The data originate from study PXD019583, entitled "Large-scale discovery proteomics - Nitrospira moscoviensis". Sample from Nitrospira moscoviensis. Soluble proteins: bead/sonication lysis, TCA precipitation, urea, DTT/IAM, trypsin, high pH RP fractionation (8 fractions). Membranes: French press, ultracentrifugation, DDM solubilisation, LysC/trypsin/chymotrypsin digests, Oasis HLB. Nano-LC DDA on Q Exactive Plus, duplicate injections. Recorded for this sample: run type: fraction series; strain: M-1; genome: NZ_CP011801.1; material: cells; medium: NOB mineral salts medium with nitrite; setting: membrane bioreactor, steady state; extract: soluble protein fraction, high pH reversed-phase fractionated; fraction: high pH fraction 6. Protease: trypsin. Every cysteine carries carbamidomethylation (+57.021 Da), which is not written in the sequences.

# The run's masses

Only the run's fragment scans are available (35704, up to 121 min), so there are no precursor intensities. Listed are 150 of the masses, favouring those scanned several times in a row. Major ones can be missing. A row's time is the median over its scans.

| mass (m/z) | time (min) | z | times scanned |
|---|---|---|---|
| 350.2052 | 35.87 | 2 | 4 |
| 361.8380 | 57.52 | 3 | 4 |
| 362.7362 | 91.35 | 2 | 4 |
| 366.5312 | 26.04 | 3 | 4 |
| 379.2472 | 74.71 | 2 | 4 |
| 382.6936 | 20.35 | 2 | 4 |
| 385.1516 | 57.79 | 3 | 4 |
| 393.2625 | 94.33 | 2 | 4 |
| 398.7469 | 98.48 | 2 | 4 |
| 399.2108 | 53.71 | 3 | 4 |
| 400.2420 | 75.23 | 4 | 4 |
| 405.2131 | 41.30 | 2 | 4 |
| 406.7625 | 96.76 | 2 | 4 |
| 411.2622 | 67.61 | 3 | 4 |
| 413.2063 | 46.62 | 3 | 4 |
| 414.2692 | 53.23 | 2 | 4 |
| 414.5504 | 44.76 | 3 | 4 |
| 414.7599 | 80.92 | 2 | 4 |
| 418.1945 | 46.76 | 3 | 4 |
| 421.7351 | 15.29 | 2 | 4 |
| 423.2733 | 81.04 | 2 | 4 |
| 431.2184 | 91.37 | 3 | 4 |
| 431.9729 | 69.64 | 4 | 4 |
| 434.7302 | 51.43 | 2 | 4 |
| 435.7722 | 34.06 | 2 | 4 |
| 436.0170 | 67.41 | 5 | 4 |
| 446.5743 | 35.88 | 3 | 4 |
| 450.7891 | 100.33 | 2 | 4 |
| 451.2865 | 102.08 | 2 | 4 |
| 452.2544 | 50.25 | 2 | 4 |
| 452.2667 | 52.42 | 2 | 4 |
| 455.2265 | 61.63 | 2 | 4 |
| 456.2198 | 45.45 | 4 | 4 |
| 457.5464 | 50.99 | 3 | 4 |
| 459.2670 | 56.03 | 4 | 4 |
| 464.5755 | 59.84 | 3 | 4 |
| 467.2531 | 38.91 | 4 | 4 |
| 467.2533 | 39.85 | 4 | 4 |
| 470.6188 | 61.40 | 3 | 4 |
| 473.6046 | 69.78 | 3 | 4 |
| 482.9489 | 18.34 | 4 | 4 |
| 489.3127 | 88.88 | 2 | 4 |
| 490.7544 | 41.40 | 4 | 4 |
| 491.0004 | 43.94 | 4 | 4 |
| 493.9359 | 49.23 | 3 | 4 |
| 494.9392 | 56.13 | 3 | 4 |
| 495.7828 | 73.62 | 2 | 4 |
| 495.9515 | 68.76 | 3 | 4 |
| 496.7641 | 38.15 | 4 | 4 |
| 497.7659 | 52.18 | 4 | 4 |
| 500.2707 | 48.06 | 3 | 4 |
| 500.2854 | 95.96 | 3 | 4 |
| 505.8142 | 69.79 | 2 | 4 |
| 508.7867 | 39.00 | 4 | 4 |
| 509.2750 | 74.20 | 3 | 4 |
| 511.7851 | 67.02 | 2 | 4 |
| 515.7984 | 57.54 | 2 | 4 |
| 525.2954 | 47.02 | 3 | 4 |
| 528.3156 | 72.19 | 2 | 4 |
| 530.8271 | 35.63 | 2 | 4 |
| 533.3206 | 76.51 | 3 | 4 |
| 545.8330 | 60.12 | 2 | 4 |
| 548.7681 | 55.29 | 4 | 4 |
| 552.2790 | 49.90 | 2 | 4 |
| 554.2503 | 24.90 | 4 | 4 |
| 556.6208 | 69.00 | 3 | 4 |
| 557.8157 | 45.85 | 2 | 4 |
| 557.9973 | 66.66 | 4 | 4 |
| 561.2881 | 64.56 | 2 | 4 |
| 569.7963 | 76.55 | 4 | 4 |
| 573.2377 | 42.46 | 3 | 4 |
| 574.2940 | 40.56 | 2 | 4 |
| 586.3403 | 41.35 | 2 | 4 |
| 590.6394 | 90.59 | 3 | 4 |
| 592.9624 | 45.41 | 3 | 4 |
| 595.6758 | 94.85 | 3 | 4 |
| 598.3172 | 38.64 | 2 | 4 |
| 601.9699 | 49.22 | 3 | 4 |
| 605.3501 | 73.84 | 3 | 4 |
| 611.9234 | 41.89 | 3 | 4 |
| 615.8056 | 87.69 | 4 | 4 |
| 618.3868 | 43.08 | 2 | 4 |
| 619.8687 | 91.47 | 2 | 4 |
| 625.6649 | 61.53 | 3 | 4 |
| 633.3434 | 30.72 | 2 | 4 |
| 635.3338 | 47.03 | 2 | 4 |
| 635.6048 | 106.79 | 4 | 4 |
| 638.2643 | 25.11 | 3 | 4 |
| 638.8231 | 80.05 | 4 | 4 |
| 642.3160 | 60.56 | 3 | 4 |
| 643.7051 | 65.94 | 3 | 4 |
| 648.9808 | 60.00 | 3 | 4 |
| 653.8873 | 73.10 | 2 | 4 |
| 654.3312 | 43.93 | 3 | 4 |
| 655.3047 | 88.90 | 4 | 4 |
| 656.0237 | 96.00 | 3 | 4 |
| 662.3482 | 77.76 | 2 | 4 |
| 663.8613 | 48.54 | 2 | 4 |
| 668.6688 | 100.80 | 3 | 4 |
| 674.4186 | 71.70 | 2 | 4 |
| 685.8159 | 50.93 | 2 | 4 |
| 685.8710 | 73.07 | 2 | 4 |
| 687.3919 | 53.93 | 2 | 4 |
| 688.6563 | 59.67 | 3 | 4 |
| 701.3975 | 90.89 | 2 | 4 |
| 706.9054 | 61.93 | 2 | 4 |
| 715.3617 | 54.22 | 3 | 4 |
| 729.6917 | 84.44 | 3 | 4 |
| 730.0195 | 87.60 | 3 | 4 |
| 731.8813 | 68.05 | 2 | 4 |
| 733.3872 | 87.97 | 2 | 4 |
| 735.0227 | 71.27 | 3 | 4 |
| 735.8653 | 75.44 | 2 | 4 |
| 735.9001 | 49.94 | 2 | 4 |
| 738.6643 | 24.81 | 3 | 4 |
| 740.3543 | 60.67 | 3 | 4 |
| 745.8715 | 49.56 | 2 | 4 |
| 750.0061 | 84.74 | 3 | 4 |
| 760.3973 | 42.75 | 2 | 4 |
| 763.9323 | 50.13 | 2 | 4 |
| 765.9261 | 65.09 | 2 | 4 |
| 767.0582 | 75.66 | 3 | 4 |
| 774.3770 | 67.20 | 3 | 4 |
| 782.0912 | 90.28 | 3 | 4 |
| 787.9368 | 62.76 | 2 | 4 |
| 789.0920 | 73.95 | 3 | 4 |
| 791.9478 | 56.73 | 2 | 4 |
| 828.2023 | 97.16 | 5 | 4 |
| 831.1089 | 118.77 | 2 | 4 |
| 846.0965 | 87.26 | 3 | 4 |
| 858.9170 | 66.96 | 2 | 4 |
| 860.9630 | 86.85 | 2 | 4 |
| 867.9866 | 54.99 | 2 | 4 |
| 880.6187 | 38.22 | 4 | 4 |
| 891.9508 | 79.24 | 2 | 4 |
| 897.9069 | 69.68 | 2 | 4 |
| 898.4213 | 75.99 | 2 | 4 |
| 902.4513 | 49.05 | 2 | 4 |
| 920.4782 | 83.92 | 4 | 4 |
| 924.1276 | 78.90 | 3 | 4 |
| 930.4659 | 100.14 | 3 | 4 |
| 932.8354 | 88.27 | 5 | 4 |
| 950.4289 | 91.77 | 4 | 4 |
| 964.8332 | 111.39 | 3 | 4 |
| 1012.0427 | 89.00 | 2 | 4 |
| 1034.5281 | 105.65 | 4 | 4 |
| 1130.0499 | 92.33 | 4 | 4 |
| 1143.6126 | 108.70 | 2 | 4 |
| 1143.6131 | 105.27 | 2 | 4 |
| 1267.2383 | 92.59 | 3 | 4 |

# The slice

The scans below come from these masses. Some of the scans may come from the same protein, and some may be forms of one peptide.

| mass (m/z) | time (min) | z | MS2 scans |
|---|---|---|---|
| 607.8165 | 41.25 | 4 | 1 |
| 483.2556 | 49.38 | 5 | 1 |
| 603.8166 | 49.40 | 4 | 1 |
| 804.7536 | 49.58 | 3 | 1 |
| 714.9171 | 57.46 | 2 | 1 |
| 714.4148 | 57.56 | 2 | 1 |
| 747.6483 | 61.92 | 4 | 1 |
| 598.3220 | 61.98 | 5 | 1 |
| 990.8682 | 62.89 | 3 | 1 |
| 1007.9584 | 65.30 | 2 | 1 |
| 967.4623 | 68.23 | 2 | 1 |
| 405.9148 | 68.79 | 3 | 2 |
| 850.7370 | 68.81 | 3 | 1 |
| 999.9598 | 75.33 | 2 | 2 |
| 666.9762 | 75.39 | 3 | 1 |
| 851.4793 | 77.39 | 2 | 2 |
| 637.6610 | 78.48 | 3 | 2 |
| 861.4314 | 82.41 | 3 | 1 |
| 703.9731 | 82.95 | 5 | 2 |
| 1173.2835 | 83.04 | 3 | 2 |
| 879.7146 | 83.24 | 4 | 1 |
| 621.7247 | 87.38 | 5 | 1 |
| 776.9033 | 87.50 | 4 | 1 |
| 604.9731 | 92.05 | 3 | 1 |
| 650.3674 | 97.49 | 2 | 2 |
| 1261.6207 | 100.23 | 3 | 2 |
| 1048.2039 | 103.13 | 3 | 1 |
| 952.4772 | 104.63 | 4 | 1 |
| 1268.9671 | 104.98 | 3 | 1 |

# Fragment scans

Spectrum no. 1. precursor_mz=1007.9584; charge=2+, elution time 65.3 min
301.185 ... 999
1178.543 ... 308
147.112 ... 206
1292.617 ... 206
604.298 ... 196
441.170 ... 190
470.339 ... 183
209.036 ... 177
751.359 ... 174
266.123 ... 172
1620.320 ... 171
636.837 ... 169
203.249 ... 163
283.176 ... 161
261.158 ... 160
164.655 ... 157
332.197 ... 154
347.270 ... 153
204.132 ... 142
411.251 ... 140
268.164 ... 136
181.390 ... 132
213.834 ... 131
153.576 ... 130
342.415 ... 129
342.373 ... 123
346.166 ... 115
Proposed peptides:
  ISDNM(+15.99)FLGANNAFSSEPGK: good
Protein: Aconitate hydratase A (acnA, A0A0K2G845)
Assigned peaks: 147.112 -> y1, 204.132 -> y2, 301.185 -> y3, 604.298 -> y6, 751.359 -> y7, 1178.543 -> y12, 283.176 -> y3-H2O

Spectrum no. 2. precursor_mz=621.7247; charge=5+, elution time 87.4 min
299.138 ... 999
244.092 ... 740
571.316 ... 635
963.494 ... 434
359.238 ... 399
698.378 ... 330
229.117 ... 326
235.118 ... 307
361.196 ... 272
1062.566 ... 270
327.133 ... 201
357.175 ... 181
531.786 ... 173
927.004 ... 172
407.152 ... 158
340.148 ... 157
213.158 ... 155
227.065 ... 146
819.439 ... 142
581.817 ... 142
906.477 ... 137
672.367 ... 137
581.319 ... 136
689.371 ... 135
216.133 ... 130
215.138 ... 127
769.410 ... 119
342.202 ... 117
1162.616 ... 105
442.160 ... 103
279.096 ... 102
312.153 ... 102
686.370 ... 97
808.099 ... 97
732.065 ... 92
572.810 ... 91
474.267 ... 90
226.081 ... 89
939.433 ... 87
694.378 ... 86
Proposed peptides:
  YYDQIVEIDLSKLEPHVVGPHTPDLAR: firm
Protein: Aconitate hydratase A (acnA, A0A0K2G845)
Assigned peaks: 359.238 -> y3, 474.267 -> y4, 571.316 -> y5, 672.367 -> y6, 906.477 -> y8, 963.494 -> y9, 1062.566 -> y10, 531.786 -> y10^2, 581.319 -> y11^2, 698.378 -> y13^2, 819.439 -> y15^2, 927.004 -> y17^2, 694.378 -> y19^3, 732.065 -> y20^3, 808.099 -> y22^3, 327.133 -> b2, 442.160 -> b3, 572.810 -> y11-NH3^2, 689.371 -> y13-H2O^2, 299.138 -> a2, 213.158 -> IV internal, 216.133 -> SK internal, 229.117 -> VE internal, 235.118 -> PH internal, 244.092 -> DQ internal, 279.096 -> YD internal, 342.202 -> IVE internal, 357.175 -> DQI internal, 407.152 -> YDQ internal, 581.817 -> y11^2 M+1

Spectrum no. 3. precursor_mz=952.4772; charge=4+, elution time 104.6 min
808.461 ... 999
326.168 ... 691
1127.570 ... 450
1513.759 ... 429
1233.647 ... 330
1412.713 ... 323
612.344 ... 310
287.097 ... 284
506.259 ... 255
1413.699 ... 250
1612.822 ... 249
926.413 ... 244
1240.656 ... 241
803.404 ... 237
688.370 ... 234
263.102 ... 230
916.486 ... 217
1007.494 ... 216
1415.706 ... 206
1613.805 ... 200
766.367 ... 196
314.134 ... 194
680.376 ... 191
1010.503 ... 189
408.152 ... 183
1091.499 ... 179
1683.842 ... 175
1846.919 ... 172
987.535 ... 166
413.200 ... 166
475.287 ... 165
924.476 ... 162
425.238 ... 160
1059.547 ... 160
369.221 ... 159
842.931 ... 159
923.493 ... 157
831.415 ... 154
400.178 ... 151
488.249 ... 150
Proposed peptides:
  NDGINETLSFLASPEVVTAYAVTGDLGFDPVHQTVK via the M+2 peak: good
Protein: Aconitate hydratase A (acnA, A0A0K2G845)
Assigned peaks: 475.287 -> y4, 612.344 -> y5, 808.461 -> y7, 923.493 -> y8, 1127.570 -> y10, 1240.656 -> y11, 1412.713 -> y13, 1513.759 -> y14, 1612.822 -> y15, 1683.842 -> y16, 1846.919 -> y17, 1059.547 -> y20^2, 287.097 -> b3, 400.178 -> b4, 1091.499 -> b10, 926.413 -> b9-H2O, 263.102 -> FD internal, 314.134 -> SPE internal, 326.168 -> PEV internal, 413.200 -> SPEV internal, 425.238 -> PEVV internal

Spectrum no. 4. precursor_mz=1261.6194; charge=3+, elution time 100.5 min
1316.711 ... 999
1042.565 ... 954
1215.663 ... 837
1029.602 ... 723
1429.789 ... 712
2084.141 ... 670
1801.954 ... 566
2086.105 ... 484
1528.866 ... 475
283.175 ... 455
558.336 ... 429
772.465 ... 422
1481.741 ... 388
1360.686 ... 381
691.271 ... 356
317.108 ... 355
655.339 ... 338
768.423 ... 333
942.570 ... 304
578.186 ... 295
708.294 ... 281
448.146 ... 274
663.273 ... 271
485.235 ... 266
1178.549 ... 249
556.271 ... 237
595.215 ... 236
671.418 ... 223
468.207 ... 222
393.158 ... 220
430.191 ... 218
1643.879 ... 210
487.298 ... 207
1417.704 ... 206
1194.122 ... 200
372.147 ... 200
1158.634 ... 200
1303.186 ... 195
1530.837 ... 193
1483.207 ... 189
Proposed peptides:
  ISDNMFLGANN(+0.98)AFSSEPGKGTDVLTGESGLTIAQIAR: good
  ISDNMFLGAN(+0.98)NAFSSEPGKGTDVLTGESGLTIAQIAR: speculative
Same sequence; the site is what is uncertain.
Protein: Aconitate hydratase A (acnA, A0A0K2G845)
Assigned peaks, taking the likeliest candidate: 487.298 -> y4, 558.336 -> y5, 671.418 -> y6, 772.465 -> y7, 942.570 -> y9, 1029.602 -> y10, 1158.634 -> y11, 1215.663 -> y12, 1316.711 -> y13, 1429.789 -> y14, 1528.866 -> y15, 1643.879 -> y16, 1801.954 -> y18, 2084.141 -> y21, 1042.565 -> y21^2, 1194.122 -> y24^2, 1303.186 -> y26^2, 1360.686 -> y27^2, 1417.704 -> y28^2, 1481.741 -> y30^2, 430.191 -> b4, 708.294 -> b6, 691.271 -> b6-NH3, 283.175 -> PGK internal, 317.108 -> SDN internal, 372.147 -> ANN(+0.98)A internal, 393.158 -> NMF internal, 448.146 -> SDNM internal, 556.271 -> PGKGTD internal

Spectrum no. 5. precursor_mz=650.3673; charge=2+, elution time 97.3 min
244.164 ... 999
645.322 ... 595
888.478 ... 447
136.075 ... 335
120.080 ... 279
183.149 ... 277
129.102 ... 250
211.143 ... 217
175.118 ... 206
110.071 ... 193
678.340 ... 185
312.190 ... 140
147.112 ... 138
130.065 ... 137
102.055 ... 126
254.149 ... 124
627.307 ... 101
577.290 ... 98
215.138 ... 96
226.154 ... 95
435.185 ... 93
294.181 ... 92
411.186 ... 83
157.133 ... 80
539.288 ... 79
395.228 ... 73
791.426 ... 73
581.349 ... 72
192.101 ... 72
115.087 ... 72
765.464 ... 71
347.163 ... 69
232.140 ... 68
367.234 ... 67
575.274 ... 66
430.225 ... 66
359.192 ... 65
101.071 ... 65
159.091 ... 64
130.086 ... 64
Proposed peptides:
  QGILPLTFADPK: firm
Protein: Aconitate hydratase A (acnA, A0A0K2G845)
Assigned peaks: 147.112 -> y1, 244.164 -> y2, 359.192 -> y3, 430.225 -> y4, 577.290 -> y5, 678.340 -> y6, 791.426 -> y7, 888.478 -> y8, 129.102 -> y1-H2O, 130.086 -> y1-NH3, 226.154 -> y2-H2O, 395.228 -> b4-NH3, 101.071 -> a1, 294.181 -> PLT-H2O internal, 312.190 -> PLT internal, 435.185 -> TFAD internal, 645.322 -> PLTFAD internal, 120.080 -> F immonium

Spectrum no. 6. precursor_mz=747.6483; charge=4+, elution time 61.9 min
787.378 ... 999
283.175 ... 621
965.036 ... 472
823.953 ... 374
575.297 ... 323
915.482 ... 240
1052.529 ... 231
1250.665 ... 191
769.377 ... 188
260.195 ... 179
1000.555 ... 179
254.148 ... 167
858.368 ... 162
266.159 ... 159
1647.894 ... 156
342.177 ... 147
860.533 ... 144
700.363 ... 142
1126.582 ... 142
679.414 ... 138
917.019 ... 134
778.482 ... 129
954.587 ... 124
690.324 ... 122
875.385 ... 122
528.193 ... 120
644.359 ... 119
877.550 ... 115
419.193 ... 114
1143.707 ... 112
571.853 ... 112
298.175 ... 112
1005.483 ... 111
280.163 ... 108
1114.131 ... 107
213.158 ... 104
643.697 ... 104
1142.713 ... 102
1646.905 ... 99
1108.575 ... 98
Proposed peptides:
  LSAM(+15.99)DLNNLAPGKPVTVVVHKPN(+0.98)GEEIK: good
Protein: Aconitate hydratase A (acnA, A0A0K2G845)
Assigned peaks: 260.195 -> y2, 575.297 -> y5, 690.324 -> y6, 787.378 -> y7, 1052.529 -> y9, 1250.665 -> y11, 1646.905 -> y15, 823.953 -> y15^2, 965.036 -> y18^2, 643.697 -> y18^3, 1000.555 -> y19^2, 419.193 -> b4, 875.385 -> b8, 254.148 -> b3-H2O, 858.368 -> b8-NH3, 266.159 -> HK internal, 280.163 -> PVT-H2O internal, 283.175 -> PGK internal, 298.175 -> PVT internal, 342.177 -> LNN internal, 528.193 -> PN(+0.98)GEE internal, 1647.894 -> y15 M+1

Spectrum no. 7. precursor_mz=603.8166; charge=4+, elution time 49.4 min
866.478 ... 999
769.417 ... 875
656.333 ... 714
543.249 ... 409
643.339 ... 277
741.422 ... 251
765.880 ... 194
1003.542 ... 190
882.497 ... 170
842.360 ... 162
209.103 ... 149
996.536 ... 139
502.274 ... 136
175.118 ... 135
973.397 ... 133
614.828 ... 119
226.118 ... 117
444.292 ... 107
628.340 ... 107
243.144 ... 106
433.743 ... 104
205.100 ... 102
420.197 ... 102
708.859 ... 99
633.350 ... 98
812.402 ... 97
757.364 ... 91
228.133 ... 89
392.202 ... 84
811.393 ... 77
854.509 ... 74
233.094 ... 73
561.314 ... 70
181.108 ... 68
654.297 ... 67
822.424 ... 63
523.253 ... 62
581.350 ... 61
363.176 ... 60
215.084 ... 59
Proposed peptides:
  RQEELLLNMGPQHPSTHGVLR: firm
Protein: NADH-quinone oxidoreductase, subunits C and D (nuoCD, A0A0K2G8R0)
Assigned peaks: 175.118 -> y1, 444.292 -> y4, 581.350 -> y5, 866.478 -> y8, 433.743 -> y8^2, 1003.542 -> y9, 502.274 -> y9^2, 614.828 -> y11^2, 643.339 -> y12^2, 708.859 -> y13^2, 765.880 -> y14^2, 543.249 -> b4, 656.333 -> b5, 769.417 -> b6, 882.497 -> b7, 996.536 -> b8, 757.364 -> y14-NH3^2, 628.340 -> a5, 741.422 -> a6, 854.509 -> a7, 226.118 -> PQ internal, 228.133 -> LN internal, 363.176 -> PQH internal, 420.197 -> GPQH internal

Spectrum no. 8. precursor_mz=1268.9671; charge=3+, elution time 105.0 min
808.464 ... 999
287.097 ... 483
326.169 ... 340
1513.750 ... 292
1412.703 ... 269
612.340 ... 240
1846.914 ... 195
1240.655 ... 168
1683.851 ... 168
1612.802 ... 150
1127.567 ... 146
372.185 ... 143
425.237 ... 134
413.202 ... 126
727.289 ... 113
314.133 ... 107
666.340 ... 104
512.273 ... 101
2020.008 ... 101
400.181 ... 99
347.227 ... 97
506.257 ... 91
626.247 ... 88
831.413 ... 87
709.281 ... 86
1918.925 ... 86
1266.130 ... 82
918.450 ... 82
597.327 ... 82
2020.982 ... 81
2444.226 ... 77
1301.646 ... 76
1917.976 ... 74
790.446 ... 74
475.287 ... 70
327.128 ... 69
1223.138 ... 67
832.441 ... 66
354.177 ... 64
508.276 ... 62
Proposed peptides:
  NDGINETLSFLASPEVVTAYAVTGDLGFDPVHQTVK: good
Protein: Aconitate hydratase A (acnA, A0A0K2G845)
Assigned peaks: 347.227 -> y3, 475.287 -> y4, 612.340 -> y5, 808.464 -> y7, 1127.567 -> y10, 1240.655 -> y11, 1412.703 -> y13, 1513.750 -> y14, 1612.802 -> y15, 1683.851 -> y16, 1846.914 -> y17, 1917.976 -> y18, 287.097 -> b3, 400.181 -> b4, 790.446 -> y7-H2O, 626.247 -> b6-NH3, 727.289 -> b7-NH3, 372.185 -> a4, 314.133 -> SPE internal, 326.169 -> PEV internal, 413.202 -> SPEV internal, 425.237 -> PEVV internal

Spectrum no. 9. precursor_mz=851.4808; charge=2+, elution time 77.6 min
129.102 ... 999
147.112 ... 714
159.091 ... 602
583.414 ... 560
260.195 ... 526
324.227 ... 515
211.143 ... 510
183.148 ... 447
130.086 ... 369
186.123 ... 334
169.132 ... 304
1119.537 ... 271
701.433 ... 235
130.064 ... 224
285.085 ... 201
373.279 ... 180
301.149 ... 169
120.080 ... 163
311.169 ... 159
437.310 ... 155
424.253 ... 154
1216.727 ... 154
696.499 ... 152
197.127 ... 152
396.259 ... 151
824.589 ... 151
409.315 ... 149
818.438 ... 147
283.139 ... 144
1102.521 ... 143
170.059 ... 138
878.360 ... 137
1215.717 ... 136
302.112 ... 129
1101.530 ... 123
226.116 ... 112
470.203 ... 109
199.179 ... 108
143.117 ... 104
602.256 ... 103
Proposed peptides:
  WDGKDFEKLPLLIK: firm
Protein: Aconitate hydratase A (acnA, A0A0K2G845)
Assigned peaks: 147.112 -> y1, 260.195 -> y2, 373.279 -> y3, 583.414 -> y5, 696.499 -> y6, 824.589 -> y7, 1215.717 -> y10, 302.112 -> b2, 602.256 -> b5, 878.360 -> b7, 1119.537 -> b9, 129.102 -> y1-H2O, 130.086 -> y1-NH3, 470.203 -> b4-NH3, 1101.530 -> b9-H2O, 1102.521 -> b9-NH3, 183.148 -> LP-CO internal, 186.123 -> GK internal, 211.143 -> LP internal, 301.149 -> DGK internal, 324.227 -> LPL internal, 437.310 -> LPLL internal, 120.080 -> F immonium, 159.091 -> W immonium, 1216.727 -> y10 M+1

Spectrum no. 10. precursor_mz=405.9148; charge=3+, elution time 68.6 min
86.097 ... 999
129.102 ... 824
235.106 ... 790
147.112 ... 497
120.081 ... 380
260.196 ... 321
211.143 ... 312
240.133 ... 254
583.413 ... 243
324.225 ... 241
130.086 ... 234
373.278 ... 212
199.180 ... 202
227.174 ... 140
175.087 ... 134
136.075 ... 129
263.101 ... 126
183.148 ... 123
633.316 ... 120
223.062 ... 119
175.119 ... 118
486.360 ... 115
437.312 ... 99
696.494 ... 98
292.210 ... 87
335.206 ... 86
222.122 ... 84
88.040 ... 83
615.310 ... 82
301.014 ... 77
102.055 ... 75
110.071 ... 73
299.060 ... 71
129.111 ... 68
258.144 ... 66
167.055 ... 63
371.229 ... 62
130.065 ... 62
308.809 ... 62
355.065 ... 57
Against scan 9, this peptide measures about 486.22 Da lighter. Shared peaks include scan 9's y1, y2, y3, y5 and y6. Shifted by that mass: scan 9's b9 to 633.316 (b5 here).
Proposed peptides:
  DFEKLPLLIK: firm
Protein: Aconitate hydratase A (acnA, A0A0K2G845)
Assigned peaks: 147.112 -> y1, 260.196 -> y2, 373.278 -> y3, 486.360 -> y4, 583.413 -> y5, 292.210 -> y5^2, 696.494 -> y6, 263.101 -> b2, 633.316 -> b5, 129.102 -> y1-H2O, 130.086 -> y1-NH3, 615.310 -> b5-H2O, 88.040 -> a1, 235.106 -> a2, 183.148 -> LP-CO internal, 199.180 -> LL-CO internal, 211.143 -> LP internal, 227.174 -> LL internal, 240.133 -> EK-H2O internal, 258.144 -> EK internal, 324.225 -> LPL internal, 371.229 -> EKL internal, 437.312 -> LPLL internal, 86.097 -> L/I immonium, 102.055 -> E immonium, 120.081 -> F immonium

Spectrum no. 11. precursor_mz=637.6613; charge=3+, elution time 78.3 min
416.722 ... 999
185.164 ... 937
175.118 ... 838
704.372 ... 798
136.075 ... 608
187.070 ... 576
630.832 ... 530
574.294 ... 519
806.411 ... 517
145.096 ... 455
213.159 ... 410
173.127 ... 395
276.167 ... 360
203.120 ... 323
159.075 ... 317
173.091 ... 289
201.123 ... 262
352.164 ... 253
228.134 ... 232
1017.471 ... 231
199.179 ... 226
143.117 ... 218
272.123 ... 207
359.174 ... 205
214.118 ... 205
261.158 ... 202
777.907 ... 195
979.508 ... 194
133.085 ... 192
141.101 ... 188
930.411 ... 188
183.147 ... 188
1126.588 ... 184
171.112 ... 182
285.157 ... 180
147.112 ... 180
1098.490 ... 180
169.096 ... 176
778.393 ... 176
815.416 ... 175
Proposed peptides:
  GELGFFIISDGSPRPYR: firm
Protein: NADH-quinone oxidoreductase, subunits C and D (nuoCD, A0A0K2G8R0)
Assigned peaks: 175.118 -> y1, 416.722 -> y7^2, 574.294 -> y10^2, 630.832 -> y11^2, 704.372 -> y12^2, 777.907 -> y13^2, 806.411 -> y14^2, 187.070 -> b2, 815.416 -> y7-NH3, 1017.471 -> y9-NH3, 778.393 -> b15-H2O^2, 159.075 -> a2, 143.117 -> LG-CO internal, 171.112 -> LG internal, 173.127 -> IS-CO internal, 201.123 -> IS internal, 261.158 -> FI internal, 352.164 -> GFF internal, 136.075 -> Y immonium

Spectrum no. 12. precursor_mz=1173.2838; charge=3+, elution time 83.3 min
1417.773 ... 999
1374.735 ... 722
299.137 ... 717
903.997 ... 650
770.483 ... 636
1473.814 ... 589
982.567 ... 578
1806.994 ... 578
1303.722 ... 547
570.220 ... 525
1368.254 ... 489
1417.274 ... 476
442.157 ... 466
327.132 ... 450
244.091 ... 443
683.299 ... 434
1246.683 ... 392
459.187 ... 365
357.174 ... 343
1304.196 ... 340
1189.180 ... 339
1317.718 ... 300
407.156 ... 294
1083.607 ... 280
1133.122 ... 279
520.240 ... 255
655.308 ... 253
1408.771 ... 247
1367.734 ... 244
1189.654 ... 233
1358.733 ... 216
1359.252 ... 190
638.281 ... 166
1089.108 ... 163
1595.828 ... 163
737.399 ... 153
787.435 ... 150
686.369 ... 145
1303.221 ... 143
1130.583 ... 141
Proposed peptides:
  YYDQIVEIDLSKLEPHVVGPHTPDLARPVSK via the M+2 peak: firm
Protein: Aconitate hydratase A (acnA, A0A0K2G845)
Assigned peaks: 770.483 -> y7, 982.567 -> y9, 1083.607 -> y10, 1317.718 -> y12, 1374.735 -> y13, 1473.814 -> y14, 737.399 -> y14^2, 1806.994 -> y17, 903.997 -> y17^2, 1089.108 -> y20^2, 1189.180 -> y22^2, 1246.683 -> y23^2, 1303.221 -> y24^2, 1367.734 -> y25^2, 1417.274 -> y26^2, 327.132 -> b2, 442.157 -> b3, 570.220 -> b4, 683.299 -> b5, 1358.733 -> y25-H2O^2, 1408.771 -> y26-NH3^2, 299.137 -> a2, 655.308 -> a5, 244.091 -> DQ internal, 357.174 -> DQI internal, 407.156 -> YDQ internal, 520.240 -> YDQI internal, 1303.722 -> y24^2 M+1, 1417.773 -> y26^2 M+1

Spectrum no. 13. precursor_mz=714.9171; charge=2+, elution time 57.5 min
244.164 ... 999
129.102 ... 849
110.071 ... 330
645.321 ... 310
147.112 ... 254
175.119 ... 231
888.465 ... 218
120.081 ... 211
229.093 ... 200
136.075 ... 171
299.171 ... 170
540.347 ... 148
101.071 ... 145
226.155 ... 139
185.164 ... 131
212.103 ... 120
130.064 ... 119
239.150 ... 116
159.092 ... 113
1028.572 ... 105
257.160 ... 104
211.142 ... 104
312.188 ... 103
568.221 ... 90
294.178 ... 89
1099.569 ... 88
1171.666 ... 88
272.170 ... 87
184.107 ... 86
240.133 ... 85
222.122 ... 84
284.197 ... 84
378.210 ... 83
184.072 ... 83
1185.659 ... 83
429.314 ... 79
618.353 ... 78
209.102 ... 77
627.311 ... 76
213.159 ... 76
Proposed peptides:
  KQGILPLTFADPK via the M+1 peak: good
Protein: Aconitate hydratase A (acnA, A0A0K2G845)
Assigned peaks: 147.112 -> y1, 244.164 -> y2, 1171.666 -> y11, 257.160 -> b2, 540.347 -> b5, 129.102 -> y1-H2O, 226.155 -> y2-H2O, 239.150 -> b2-H2O, 240.133 -> b2-NH3, 284.197 -> GIL internal, 294.178 -> PLT-H2O internal, 299.171 -> QGI internal, 312.188 -> PLT internal, 645.321 -> PLTFAD internal, 101.071 -> Q immonium, 120.081 -> F immonium

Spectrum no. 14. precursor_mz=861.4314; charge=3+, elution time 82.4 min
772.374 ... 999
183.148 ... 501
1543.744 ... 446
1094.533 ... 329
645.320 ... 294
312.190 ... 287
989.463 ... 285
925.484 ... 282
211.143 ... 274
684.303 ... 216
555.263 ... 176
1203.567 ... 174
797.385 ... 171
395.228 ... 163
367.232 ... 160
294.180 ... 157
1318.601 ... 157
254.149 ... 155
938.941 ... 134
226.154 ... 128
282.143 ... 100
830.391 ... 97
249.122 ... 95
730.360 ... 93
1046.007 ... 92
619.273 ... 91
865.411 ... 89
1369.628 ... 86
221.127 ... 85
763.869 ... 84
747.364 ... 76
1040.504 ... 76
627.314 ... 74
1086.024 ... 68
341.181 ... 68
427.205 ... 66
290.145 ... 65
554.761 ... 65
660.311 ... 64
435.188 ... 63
Proposed peptides:
  (-17.03)-QGILPLTFADPKDYDKIEQHDR: firm
Protein: Aconitate hydratase A (acnA, A0A0K2G845)
Assigned peaks: 290.145 -> y2, 427.205 -> y3, 555.263 -> y4, 684.303 -> y5, 797.385 -> y6, 925.484 -> y7, 1040.504 -> y8, 1203.567 -> y9, 1318.601 -> y10, 1543.744 -> y12, 772.374 -> y12^2, 865.411 -> y14^2, 938.941 -> y15^2, 989.463 -> y16^2, 1046.007 -> y17^2, 1094.533 -> y18^2, 282.143 -> b3, 395.228 -> b4, 763.869 -> y12-NH3^2, 1086.024 -> y18-NH3^2, 254.149 -> a3, 367.232 -> a4, 183.148 -> LP-CO internal, 211.143 -> LP internal, 221.127 -> TF-CO internal, 226.154 -> PK internal, 249.122 -> TF internal, 294.180 -> PLT-H2O internal, 312.190 -> PLT internal, 341.181 -> DPK internal, 435.188 -> TFAD internal, 619.273 -> PKDYD internal, 645.320 -> PLTFAD internal, 747.364 -> PKDYDK internal

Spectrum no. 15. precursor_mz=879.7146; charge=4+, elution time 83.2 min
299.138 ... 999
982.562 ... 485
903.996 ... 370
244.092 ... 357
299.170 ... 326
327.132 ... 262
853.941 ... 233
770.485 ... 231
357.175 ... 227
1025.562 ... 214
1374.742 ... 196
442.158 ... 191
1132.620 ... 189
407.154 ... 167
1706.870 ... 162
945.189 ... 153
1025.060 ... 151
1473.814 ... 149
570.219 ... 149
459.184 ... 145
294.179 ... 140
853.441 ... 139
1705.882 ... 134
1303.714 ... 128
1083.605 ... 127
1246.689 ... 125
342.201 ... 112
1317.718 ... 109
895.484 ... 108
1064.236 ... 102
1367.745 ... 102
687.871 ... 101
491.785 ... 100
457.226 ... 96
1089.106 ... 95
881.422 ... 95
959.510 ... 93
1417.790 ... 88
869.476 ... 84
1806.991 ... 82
Compared with scan 2, this peptide measures about 411.24 Da heavier. Recurring here: that scan's b2 and b3. Shifted by that mass: that scan's y3 to 770.485 (y7 here), y5 to 982.562 (y9 here), y6 to 1083.605 (y10 here), y8 to 1317.718 (y12 here), y9 to 1374.742 (y13 here).
Proposed peptides:
  YYDQIVEIDLSKLEPHVVGPHTPDLARPVSK: firm
Protein: Aconitate hydratase A (acnA, A0A0K2G845)
Assigned peaks: 770.485 -> y7, 982.562 -> y9, 491.785 -> y9^2, 1083.605 -> y10, 1317.718 -> y12, 1374.742 -> y13, 687.871 -> y13^2, 1473.814 -> y14, 1806.991 -> y17, 903.996 -> y17^2, 1025.060 -> y19^2, 1089.106 -> y20^2, 1132.620 -> y21^2, 1246.689 -> y23^2, 1367.745 -> y25^2, 945.189 -> y26^3, 1025.562 -> y28^3, 327.132 -> b2, 442.158 -> b3, 570.219 -> b4, 895.484 -> y17-NH3^2, 959.510 -> y18-H2O^2, 299.138 -> a2, 244.092 -> DQ internal, 342.201 -> IVE internal, 357.175 -> DQI internal, 407.154 -> YDQ internal, 457.226 -> VEID internal

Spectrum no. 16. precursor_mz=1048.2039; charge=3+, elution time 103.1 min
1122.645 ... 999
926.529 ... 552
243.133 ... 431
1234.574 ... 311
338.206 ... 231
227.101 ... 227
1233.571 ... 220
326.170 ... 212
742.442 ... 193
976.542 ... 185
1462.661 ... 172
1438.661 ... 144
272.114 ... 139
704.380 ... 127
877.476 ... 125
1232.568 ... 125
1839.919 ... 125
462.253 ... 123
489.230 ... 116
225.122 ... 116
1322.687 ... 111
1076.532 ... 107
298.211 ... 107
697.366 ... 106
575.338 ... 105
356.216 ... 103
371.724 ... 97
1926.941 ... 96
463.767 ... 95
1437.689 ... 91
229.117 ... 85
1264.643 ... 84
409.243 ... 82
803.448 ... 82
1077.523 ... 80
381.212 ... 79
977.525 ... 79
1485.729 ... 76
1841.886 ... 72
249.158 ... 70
Proposed peptides:
  ELLAADPEVYLSPEKYYDQIVEIDLSK via the M+2 peak: good
Protein: Aconitate hydratase A (acnA, A0A0K2G845)
Assigned peaks: 462.253 -> y4, 575.338 -> y5, 704.380 -> y6, 803.448 -> y7, 1322.687 -> y11, 1485.729 -> y12, 1839.919 -> y15, 1926.941 -> y16, 1264.643 -> y21^2, 243.133 -> b2, 356.216 -> b3, 225.122 -> b2-H2O, 338.206 -> b3-H2O, 409.243 -> b4-H2O, 298.211 -> LLA internal, 326.170 -> PEV internal, 489.230 -> PEVY internal

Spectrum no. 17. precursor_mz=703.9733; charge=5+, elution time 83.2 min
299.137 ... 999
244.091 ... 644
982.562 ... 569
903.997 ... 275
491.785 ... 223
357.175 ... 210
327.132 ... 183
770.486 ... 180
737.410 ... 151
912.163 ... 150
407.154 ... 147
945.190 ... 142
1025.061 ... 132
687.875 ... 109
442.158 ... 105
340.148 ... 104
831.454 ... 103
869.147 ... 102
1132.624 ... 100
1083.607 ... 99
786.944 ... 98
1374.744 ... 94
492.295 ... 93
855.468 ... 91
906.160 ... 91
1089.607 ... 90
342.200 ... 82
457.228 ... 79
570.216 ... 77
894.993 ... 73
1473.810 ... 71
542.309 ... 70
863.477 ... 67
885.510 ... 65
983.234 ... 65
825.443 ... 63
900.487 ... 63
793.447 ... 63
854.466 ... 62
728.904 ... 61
Same neutral mass as scan 15, at another charge and at about the same time. The peaks in common include scan 15's y10, y13, y13^2, y14, y17^2, y19^2, y21^2 and y26^3.
Proposed peptides:
  YYDQIVEIDLSKLEPHVVGPHTPDLARPVSK: firm
Protein: Aconitate hydratase A (acnA, A0A0K2G845)
Assigned peaks: 770.486 -> y7, 885.510 -> y8, 982.562 -> y9, 491.785 -> y9^2, 1083.607 -> y10, 542.309 -> y10^2, 1374.744 -> y13, 687.875 -> y13^2, 1473.810 -> y14, 737.410 -> y14^2, 786.944 -> y15^2, 855.468 -> y16^2, 903.997 -> y17^2, 1025.061 -> y19^2, 1132.624 -> y21^2, 831.454 -> y23^3, 869.147 -> y24^3, 912.163 -> y25^3, 945.190 -> y26^3, 327.132 -> b2, 442.158 -> b3, 570.216 -> b4, 894.993 -> y17-H2O^2, 299.137 -> a2, 244.091 -> DQ internal, 342.200 -> IVE internal, 357.175 -> DQI internal, 407.154 -> YDQ internal, 457.228 -> VEID internal

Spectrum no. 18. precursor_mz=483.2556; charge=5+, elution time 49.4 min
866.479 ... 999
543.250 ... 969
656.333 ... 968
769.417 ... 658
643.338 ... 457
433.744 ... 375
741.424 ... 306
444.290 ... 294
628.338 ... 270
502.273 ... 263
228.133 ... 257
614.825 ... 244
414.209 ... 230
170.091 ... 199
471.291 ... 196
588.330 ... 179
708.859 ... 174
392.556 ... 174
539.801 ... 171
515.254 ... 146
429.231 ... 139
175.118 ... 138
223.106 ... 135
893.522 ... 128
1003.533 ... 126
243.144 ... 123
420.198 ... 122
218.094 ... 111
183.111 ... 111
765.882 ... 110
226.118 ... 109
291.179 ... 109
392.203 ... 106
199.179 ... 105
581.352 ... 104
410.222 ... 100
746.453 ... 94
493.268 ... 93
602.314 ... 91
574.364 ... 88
Same neutral mass as scan 7, in a different charge state and at about the same time. Shared peaks include that scan's y8, y8^2, y9, y9^2, y11^2, y12^2, y13^2 and y14^2.
Proposed peptides:
  RQEELLLNMGPQHPSTHGVLR: firm
Protein: NADH-quinone oxidoreductase, subunits C and D (nuoCD, A0A0K2G8R0)
Assigned peaks: 175.118 -> y1, 444.290 -> y4, 581.352 -> y5, 291.179 -> y5^2, 866.479 -> y8, 433.744 -> y8^2, 1003.533 -> y9, 502.273 -> y9^2, 614.825 -> y11^2, 410.222 -> y11^3, 643.338 -> y12^2, 429.231 -> y12^3, 708.859 -> y13^2, 765.882 -> y14^2, 414.209 -> b3, 543.250 -> b4, 656.333 -> b5, 769.417 -> b6, 493.268 -> y9-H2O^2, 515.254 -> a4, 628.338 -> a5, 741.424 -> a6, 226.118 -> PQ internal, 228.133 -> LN internal, 420.198 -> GPQH internal

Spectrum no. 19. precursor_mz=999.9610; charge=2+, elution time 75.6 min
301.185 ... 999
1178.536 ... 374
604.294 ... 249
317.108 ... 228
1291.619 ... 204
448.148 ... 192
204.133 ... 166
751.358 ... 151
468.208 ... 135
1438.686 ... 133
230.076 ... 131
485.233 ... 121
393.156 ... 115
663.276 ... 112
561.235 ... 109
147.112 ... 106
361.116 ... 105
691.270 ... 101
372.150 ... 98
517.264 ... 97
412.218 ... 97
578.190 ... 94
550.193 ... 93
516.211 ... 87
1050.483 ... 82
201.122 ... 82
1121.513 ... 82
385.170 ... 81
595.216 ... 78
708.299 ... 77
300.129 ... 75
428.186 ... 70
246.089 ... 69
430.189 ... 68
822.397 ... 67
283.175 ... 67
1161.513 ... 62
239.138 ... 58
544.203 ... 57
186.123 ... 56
Relative to scan 1, this peptide measures about 15.99 Da lighter. Recurring here: that scan's y1, y2, y3, y6, y7 and y12.
Proposed peptides:
  ISDNMFLGANNAFSSEPGK: firm
Protein: Aconitate hydratase A (acnA, A0A0K2G845)
Assigned peaks: 147.112 -> y1, 204.133 -> y2, 301.185 -> y3, 517.264 -> y5, 604.294 -> y6, 751.358 -> y7, 822.397 -> y8, 1050.483 -> y10, 1121.513 -> y11, 1178.536 -> y12, 1291.619 -> y13, 1438.686 -> y14, 201.122 -> b2, 430.189 -> b4, 561.235 -> b5, 708.299 -> b6, 186.123 -> y2-H2O, 283.175 -> y3-H2O, 412.218 -> y4-H2O, 1161.513 -> y12-NH3, 544.203 -> b5-NH3, 691.270 -> b6-NH3, 230.076 -> DN internal, 246.089 -> NM internal, 300.129 -> ANN internal, 317.108 -> SDN internal, 361.116 -> DNM internal, 393.156 -> NMF internal, 448.148 -> SDNM internal

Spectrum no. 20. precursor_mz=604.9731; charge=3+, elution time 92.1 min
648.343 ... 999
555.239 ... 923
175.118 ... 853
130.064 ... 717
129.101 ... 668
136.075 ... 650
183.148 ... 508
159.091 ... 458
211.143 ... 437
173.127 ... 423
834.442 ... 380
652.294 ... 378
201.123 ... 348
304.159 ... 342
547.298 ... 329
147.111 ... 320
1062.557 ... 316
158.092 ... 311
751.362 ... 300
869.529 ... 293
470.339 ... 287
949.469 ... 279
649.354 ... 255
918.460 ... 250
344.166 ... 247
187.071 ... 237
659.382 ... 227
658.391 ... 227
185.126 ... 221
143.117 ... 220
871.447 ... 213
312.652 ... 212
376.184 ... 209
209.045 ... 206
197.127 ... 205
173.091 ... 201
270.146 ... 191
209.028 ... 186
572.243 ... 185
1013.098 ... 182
Proposed peptides:
  VPEDNPVIDSVTSVWR: firm
Protein: NADH-quinone oxidoreductase, subunits C and D (nuoCD, A0A0K2G8R0)
Assigned peaks: 175.118 -> y1, 547.298 -> y4, 648.343 -> y5, 834.442 -> y7, 949.469 -> y8, 1062.557 -> y9, 197.127 -> b2, 555.239 -> b5, 652.294 -> b6, 751.362 -> b7, 158.092 -> y1-NH3, 344.166 -> y2-NH3, 173.127 -> VT-CO internal, 201.123 -> VT internal, 159.091 -> W immonium

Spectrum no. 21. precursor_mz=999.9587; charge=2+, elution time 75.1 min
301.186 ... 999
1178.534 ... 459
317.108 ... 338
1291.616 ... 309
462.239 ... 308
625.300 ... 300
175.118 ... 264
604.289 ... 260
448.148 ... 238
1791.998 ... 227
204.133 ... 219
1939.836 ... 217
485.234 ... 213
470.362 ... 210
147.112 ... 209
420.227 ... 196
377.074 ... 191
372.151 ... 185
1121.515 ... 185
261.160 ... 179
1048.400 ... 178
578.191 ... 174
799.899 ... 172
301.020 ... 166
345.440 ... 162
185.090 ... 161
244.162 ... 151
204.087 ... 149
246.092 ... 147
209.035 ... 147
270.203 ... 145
Same precursor as scan 19 and at about the same time. Recurring here: that scan's y1, y2, y3, y6, y11, y12 and y13.
Proposed peptides:
  ISDNMFLGANNAFSSEPGK: good
Protein: Aconitate hydratase A (acnA, A0A0K2G845)
Assigned peaks: 147.112 -> y1, 204.133 -> y2, 301.186 -> y3, 604.289 -> y6, 1121.515 -> y11, 1178.534 -> y12, 1291.616 -> y13, 317.108 -> SDN internal, 448.148 -> SDNM internal

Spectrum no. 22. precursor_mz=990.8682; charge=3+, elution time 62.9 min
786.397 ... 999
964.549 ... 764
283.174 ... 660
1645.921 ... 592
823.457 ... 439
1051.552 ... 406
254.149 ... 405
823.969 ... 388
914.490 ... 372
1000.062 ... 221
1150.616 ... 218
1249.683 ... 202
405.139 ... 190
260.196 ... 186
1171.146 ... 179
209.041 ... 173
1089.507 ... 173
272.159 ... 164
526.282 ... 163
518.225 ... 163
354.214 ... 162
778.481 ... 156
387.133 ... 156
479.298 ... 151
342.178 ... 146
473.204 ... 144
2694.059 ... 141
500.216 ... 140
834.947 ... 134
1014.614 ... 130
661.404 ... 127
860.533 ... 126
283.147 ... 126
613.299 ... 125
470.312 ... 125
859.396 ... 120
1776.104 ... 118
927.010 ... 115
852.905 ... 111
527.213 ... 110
Proposed peptides:
  LSAMDLNNLAPGKPVTVVVHKPNGEEIK: good
Protein: Aconitate hydratase A (acnA, A0A0K2G845)
Assigned peaks: 260.196 -> y2, 786.397 -> y7, 914.490 -> y8, 1051.552 -> y9, 526.282 -> y9^2, 1150.616 -> y10, 1249.683 -> y11, 1645.921 -> y15, 823.457 -> y15^2, 964.549 -> y18^2, 1000.062 -> y19^2, 272.159 -> b3, 518.225 -> b5, 859.396 -> b8, 254.149 -> b3-H2O, 500.216 -> b5-H2O, 613.299 -> b6-H2O, 283.174 -> PGK internal, 342.178 -> LNN internal, 354.214 -> APGK internal, 405.139 -> SAMD internal, 479.298 -> PGKPV internal

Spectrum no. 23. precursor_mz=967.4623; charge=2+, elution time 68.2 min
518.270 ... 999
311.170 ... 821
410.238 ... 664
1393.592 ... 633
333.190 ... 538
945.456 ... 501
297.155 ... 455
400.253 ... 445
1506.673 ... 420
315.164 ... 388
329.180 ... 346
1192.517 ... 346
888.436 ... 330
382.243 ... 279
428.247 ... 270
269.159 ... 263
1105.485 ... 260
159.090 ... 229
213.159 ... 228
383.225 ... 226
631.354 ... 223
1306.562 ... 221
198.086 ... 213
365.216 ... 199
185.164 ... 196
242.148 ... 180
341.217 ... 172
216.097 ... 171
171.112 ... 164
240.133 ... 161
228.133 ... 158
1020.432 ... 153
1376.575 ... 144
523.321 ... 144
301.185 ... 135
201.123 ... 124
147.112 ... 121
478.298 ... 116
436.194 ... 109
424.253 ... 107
Proposed peptides:
  LGGTVLSNSCGPCIGQWK: firm
Protein: Aconitate hydratase A (acnA, A0A0K2G845)
Assigned peaks: 147.112 -> y1, 333.190 -> y2, 518.270 -> y4, 631.354 -> y5, 888.436 -> y7, 945.456 -> y8, 1105.485 -> y9, 1192.517 -> y10, 1306.562 -> y11, 1393.592 -> y12, 1506.673 -> y13, 171.112 -> b2, 228.133 -> b3, 329.180 -> b4, 428.247 -> b5, 1376.575 -> y12-NH3, 311.170 -> b4-H2O, 410.238 -> b5-H2O, 523.321 -> b6-H2O, 301.185 -> a4, 400.253 -> a5, 185.164 -> VL-CO internal, 198.086 -> GGT-H2O internal, 201.123 -> TV internal, 213.159 -> VL internal, 216.097 -> GGT internal, 297.155 -> LSN-H2O internal, 315.164 -> LSN internal, 159.090 -> W immonium

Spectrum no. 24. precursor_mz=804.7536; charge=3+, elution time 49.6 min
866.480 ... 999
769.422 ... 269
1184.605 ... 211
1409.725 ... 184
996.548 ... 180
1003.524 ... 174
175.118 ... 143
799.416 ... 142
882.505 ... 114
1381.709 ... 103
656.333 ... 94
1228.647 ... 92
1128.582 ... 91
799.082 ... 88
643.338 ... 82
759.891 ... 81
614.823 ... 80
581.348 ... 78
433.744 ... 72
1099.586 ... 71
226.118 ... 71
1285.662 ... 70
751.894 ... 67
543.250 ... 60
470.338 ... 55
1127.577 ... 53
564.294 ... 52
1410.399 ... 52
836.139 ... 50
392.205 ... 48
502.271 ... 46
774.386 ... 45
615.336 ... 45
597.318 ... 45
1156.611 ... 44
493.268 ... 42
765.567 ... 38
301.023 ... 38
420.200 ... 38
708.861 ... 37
The same neutral mass as scan 7, in a different charge state and at about the same time. Recurring here: scan 7's y5, y8, y8^2, y9, y9^2, y11^2, y12^2 and y13^2.
Proposed peptides:
  RQEELLLNMGPQHPSTHGVLR: firm
Protein: NADH-quinone oxidoreductase, subunits C and D (nuoCD, A0A0K2G8R0)
Assigned peaks: 175.118 -> y1, 581.348 -> y5, 866.480 -> y8, 433.744 -> y8^2, 1003.524 -> y9, 502.271 -> y9^2, 1228.647 -> y11, 614.823 -> y11^2, 1285.662 -> y12, 643.338 -> y12^2, 708.861 -> y13^2, 1128.582 -> y20^2, 543.250 -> b4, 656.333 -> b5, 769.422 -> b6, 882.505 -> b7, 996.548 -> b8, 1127.577 -> b9, 564.294 -> b9^2, 1184.605 -> b10, 1409.725 -> b12, 493.268 -> y9-H2O^2, 1099.586 -> a9, 1156.611 -> a10, 799.082 -> p-NH3^3, 226.118 -> PQ internal, 420.200 -> GPQH internal, 799.416 -> p-NH3^3 M+1

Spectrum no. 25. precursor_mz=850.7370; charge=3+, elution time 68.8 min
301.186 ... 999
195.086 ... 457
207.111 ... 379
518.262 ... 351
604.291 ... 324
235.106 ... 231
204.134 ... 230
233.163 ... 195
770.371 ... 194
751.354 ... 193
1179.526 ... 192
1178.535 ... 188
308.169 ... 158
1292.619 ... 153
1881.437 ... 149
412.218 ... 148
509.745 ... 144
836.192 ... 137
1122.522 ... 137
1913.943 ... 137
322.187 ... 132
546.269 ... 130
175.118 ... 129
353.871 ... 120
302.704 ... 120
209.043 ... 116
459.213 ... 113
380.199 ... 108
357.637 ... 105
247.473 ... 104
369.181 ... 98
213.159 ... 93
Proposed peptides:
  GHLDKISDNMFLGANNAFSSEPGK via the M+1 peak: fair
  GHLDKISDNMFLGAN(+0.98)NAFSSEPGK: speculative
  GHLDKISDNMFLGANN(+0.98)AFSSEPGK: speculative
Either deamidation, or the instrument picked a heavier isotope.
Protein: Aconitate hydratase A (acnA, A0A0K2G845)
Assigned peaks, taking the likeliest candidate: 204.134 -> y2, 301.186 -> y3, 604.291 -> y6, 751.354 -> y7, 1178.535 -> y12, 195.086 -> b2, 308.169 -> b3, 412.218 -> y4-H2O, 207.111 -> FS-CO internal, 235.106 -> FS internal

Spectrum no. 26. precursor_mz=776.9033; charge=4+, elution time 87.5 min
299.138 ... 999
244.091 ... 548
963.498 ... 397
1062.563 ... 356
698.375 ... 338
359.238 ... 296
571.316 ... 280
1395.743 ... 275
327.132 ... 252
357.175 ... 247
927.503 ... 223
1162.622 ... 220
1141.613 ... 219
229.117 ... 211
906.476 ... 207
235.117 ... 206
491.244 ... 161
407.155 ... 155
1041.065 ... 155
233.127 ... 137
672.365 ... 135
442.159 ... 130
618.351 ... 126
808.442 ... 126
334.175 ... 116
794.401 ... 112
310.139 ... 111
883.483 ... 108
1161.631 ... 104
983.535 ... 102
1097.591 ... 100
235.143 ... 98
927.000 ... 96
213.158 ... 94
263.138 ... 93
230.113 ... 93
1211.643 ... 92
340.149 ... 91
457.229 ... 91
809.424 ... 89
Same neutral mass as scan 2, at another charge and at about the same time. Shared peaks include scan 2's y3, y5, y6, y8, y9, y10, y13^2 and y17^2.
Proposed peptides:
  YYDQIVEIDLSKLEPHVVGPHTPDLAR: firm
Protein: Aconitate hydratase A (acnA, A0A0K2G845)
Assigned peaks: 359.238 -> y3, 571.316 -> y5, 672.365 -> y6, 809.424 -> y7, 906.476 -> y8, 963.498 -> y9, 1062.563 -> y10, 1161.631 -> y11, 1395.743 -> y13, 698.375 -> y13^2, 883.483 -> y16^2, 927.000 -> y17^2, 983.535 -> y18^2, 1097.591 -> y20^2, 1211.643 -> y22^2, 327.132 -> b2, 442.159 -> b3, 299.138 -> a2, 213.158 -> IV internal, 229.117 -> VE internal, 235.117 -> PH internal, 244.091 -> DQ internal, 357.175 -> DQI internal, 407.155 -> YDQ internal, 457.229 -> VEID internal

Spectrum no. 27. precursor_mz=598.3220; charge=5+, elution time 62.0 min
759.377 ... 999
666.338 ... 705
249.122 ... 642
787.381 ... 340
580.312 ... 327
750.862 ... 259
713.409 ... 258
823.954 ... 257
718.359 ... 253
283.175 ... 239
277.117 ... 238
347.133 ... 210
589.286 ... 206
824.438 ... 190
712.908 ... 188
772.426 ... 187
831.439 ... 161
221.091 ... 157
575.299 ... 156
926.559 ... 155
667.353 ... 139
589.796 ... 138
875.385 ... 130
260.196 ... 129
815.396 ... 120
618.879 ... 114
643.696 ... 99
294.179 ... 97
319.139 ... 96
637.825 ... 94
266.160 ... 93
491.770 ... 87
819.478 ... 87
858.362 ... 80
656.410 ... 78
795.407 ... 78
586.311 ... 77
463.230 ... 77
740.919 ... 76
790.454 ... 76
The same neutral mass as scan 6, in a different charge state and at about the same time. Shared peaks include that scan's b8, y2, y5, y7, y15^2 and y18^3.
Proposed peptides:
  LSAM(+15.99)DLNNLAPGKPVTVVVHKPN(+0.98)GEEIK: tentative
Protein: Aconitate hydratase A (acnA, A0A0K2G845), if the peptide is right
Assigned peaks: 260.196 -> y2, 575.299 -> y5, 787.381 -> y7, 823.954 -> y15^2, 643.696 -> y18^3, 875.385 -> b8, 858.362 -> b8-NH3

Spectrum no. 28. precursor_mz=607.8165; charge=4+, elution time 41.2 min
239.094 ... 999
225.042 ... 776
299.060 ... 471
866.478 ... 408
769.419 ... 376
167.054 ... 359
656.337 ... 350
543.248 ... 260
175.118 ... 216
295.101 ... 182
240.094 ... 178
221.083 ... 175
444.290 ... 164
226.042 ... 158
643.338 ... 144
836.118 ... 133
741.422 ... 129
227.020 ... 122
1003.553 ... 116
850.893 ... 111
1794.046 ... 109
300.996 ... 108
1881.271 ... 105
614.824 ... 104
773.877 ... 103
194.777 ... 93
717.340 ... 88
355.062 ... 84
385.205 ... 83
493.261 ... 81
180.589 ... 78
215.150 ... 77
Relative to scan 18, the neutral mass is about 16.00 Da heavier. Recurring here: that scan's b5, b6, y1, y4, y8, y9, y11^2 and y12^2. Shifted by that mass, divided by the ion's charge: that scan's y14^2 to 773.877.
Proposed peptides:
  RQEELLLNM(+15.99)GPQHPSTHGVLR: firm
Protein: NADH-quinone oxidoreductase, subunits C and D (nuoCD, A0A0K2G8R0)
Assigned peaks: 175.118 -> y1, 444.290 -> y4, 866.478 -> y8, 1003.553 -> y9, 614.824 -> y11^2, 643.338 -> y12^2, 773.877 -> y14^2, 543.248 -> b4, 656.337 -> b5, 769.419 -> b6, 493.261 -> y9-H2O^2, 741.422 -> a6

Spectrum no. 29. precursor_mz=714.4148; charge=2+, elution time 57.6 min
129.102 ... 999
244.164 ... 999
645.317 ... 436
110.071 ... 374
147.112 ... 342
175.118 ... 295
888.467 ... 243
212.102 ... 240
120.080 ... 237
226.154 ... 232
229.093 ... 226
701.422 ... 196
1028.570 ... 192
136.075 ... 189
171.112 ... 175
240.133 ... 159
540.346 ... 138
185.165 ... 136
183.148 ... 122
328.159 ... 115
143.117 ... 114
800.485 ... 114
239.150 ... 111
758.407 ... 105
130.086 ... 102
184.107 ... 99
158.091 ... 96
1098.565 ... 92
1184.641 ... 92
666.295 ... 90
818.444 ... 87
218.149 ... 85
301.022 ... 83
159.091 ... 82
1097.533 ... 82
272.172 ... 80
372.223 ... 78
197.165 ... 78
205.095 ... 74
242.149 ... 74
Against scan 5, the neutral mass is about 128.10 Da heavier. Recurring here: scan 5's y1, y2 and y8.
Proposed peptides:
  KQGILPLTFADPK: fair
Protein: Aconitate hydratase A (acnA, A0A0K2G845), if the peptide is right
Assigned peaks: 147.112 -> y1, 244.164 -> y2, 888.467 -> y8, 540.346 -> b5, 129.102 -> y1-H2O, 130.086 -> y1-NH3, 226.154 -> y2-H2O, 239.150 -> b2-H2O, 240.133 -> b2-NH3, 120.080 -> F immonium

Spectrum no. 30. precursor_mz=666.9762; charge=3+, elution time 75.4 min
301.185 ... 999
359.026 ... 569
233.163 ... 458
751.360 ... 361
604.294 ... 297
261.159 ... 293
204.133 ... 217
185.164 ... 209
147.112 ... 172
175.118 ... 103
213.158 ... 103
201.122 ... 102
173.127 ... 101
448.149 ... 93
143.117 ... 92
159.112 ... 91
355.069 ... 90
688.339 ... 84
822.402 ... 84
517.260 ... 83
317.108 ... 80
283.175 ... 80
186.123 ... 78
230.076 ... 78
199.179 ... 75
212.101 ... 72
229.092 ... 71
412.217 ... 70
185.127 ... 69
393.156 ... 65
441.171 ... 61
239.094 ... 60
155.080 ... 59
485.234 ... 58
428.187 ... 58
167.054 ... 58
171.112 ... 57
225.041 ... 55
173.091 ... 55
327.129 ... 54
The same neutral mass as scan 19, at another charge and at about the same time. Recurring here: that scan's b2, y1, y2, y3, y5, y6, y7 and y8.
Proposed peptides:
  ISDNMFLGANNAFSSEPGK: good
Protein: Aconitate hydratase A (acnA, A0A0K2G845)
Assigned peaks: 147.112 -> y1, 204.133 -> y2, 301.185 -> y3, 517.260 -> y5, 604.294 -> y6, 751.360 -> y7, 822.402 -> y8, 201.122 -> b2, 186.123 -> y2-H2O, 283.175 -> y3-H2O, 412.217 -> y4-H2O, 173.127 -> a2, 143.117 -> LG-CO internal, 155.080 -> PG internal, 171.112 -> LG internal, 229.092 -> NN internal, 230.076 -> DN internal, 233.163 -> FL-CO internal, 261.159 -> FL internal, 317.108 -> SDN internal, 393.156 -> NMF internal, 448.149 -> SDNM internal

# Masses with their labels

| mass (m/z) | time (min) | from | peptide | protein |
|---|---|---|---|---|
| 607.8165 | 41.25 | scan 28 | RQEELLLNM(+15.99)GPQHPSTHGVLR | nuoCD |
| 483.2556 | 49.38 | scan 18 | RQEELLLNMGPQHPSTHGVLR | nuoCD |
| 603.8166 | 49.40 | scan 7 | RQEELLLNMGPQHPSTHGVLR | nuoCD |
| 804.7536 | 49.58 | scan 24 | RQEELLLNMGPQHPSTHGVLR | nuoCD |
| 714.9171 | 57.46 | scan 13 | KQGILPLTFADPK via the M+1 peak | acnA |
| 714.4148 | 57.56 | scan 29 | KQGILPLTFADPK (uncertain) | acnA, if the peptide is right |
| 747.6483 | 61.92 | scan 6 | LSAM(+15.99)DLNNLAPGKPVTVVVHKPN(+0.98)GEEIK | acnA |
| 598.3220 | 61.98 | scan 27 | LSAM(+15.99)DLNNLAPGKPVTVVVHKPN(+0.98)GEEIK (uncertain) | acnA, if the peptide is right |
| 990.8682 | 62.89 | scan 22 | LSAMDLNNLAPGKPVTVVVHKPNGEEIK | acnA |
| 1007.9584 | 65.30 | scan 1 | ISDNM(+15.99)FLGANNAFSSEPGK | acnA |
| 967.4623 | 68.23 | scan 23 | LGGTVLSNSCGPCIGQWK | acnA |
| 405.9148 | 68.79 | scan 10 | DFEKLPLLIK | acnA |
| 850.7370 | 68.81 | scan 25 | GHLDKISDNMFLGANNAFSSEPGK via the M+1 peak (uncertain) | acnA |
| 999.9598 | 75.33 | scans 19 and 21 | ISDNMFLGANNAFSSEPGK | acnA |
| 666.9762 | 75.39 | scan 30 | ISDNMFLGANNAFSSEPGK | acnA |
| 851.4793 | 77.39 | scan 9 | WDGKDFEKLPLLIK | acnA |
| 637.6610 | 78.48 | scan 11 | GELGFFIISDGSPRPYR | nuoCD |
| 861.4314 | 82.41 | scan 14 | (-17.03)-QGILPLTFADPKDYDKIEQHDR | acnA |
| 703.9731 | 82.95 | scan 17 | YYDQIVEIDLSKLEPHVVGPHTPDLARPVSK | acnA |
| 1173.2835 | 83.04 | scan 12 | YYDQIVEIDLSKLEPHVVGPHTPDLARPVSK via the M+2 peak | acnA |
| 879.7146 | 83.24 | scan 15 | YYDQIVEIDLSKLEPHVVGPHTPDLARPVSK | acnA |
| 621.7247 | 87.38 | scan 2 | YYDQIVEIDLSKLEPHVVGPHTPDLAR | acnA |
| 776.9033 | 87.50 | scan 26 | YYDQIVEIDLSKLEPHVVGPHTPDLAR | acnA |
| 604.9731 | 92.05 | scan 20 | VPEDNPVIDSVTSVWR | nuoCD |
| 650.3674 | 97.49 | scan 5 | QGILPLTFADPK | acnA |
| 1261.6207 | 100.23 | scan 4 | ISDNMFLGANN(+0.98)AFSSEPGKGTDVLTGESGLTIAQIAR (site uncertain) | acnA |
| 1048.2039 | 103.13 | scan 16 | ELLAADPEVYLSPEKYYDQIVEIDLSK via the M+2 peak | acnA |
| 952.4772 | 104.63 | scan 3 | NDGINETLSFLASPEVVTAYAVTGDLGFDPVHQTVK via the M+2 peak | acnA |
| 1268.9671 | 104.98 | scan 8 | NDGINETLSFLASPEVVTAYAVTGDLGFDPVHQTVK | acnA |

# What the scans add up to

- Scans 1, 2, 3, 4, 5, 6, 8, 9, 10, 12, 13, 14, 15, 16, 17, 19, 21, 22, 23, 25, 26 and 30: 14 peptides of Aconitate hydratase A (acnA, A0A0K2G845). These scans cover residues 289-334, 410-427, 451-486, 545-558, 579-620 and 673-723 of its 748 residues. Scans 27 and 29 may belong here too.
- Scans 7, 11, 18, 20, 24 and 28: 3 peptides of NADH-quinone oxidoreductase, subunits C and D (nuoCD, A0A0K2G8R0). These scans cover residues 91-106, 196-216 and 525-541 of its 583 residues.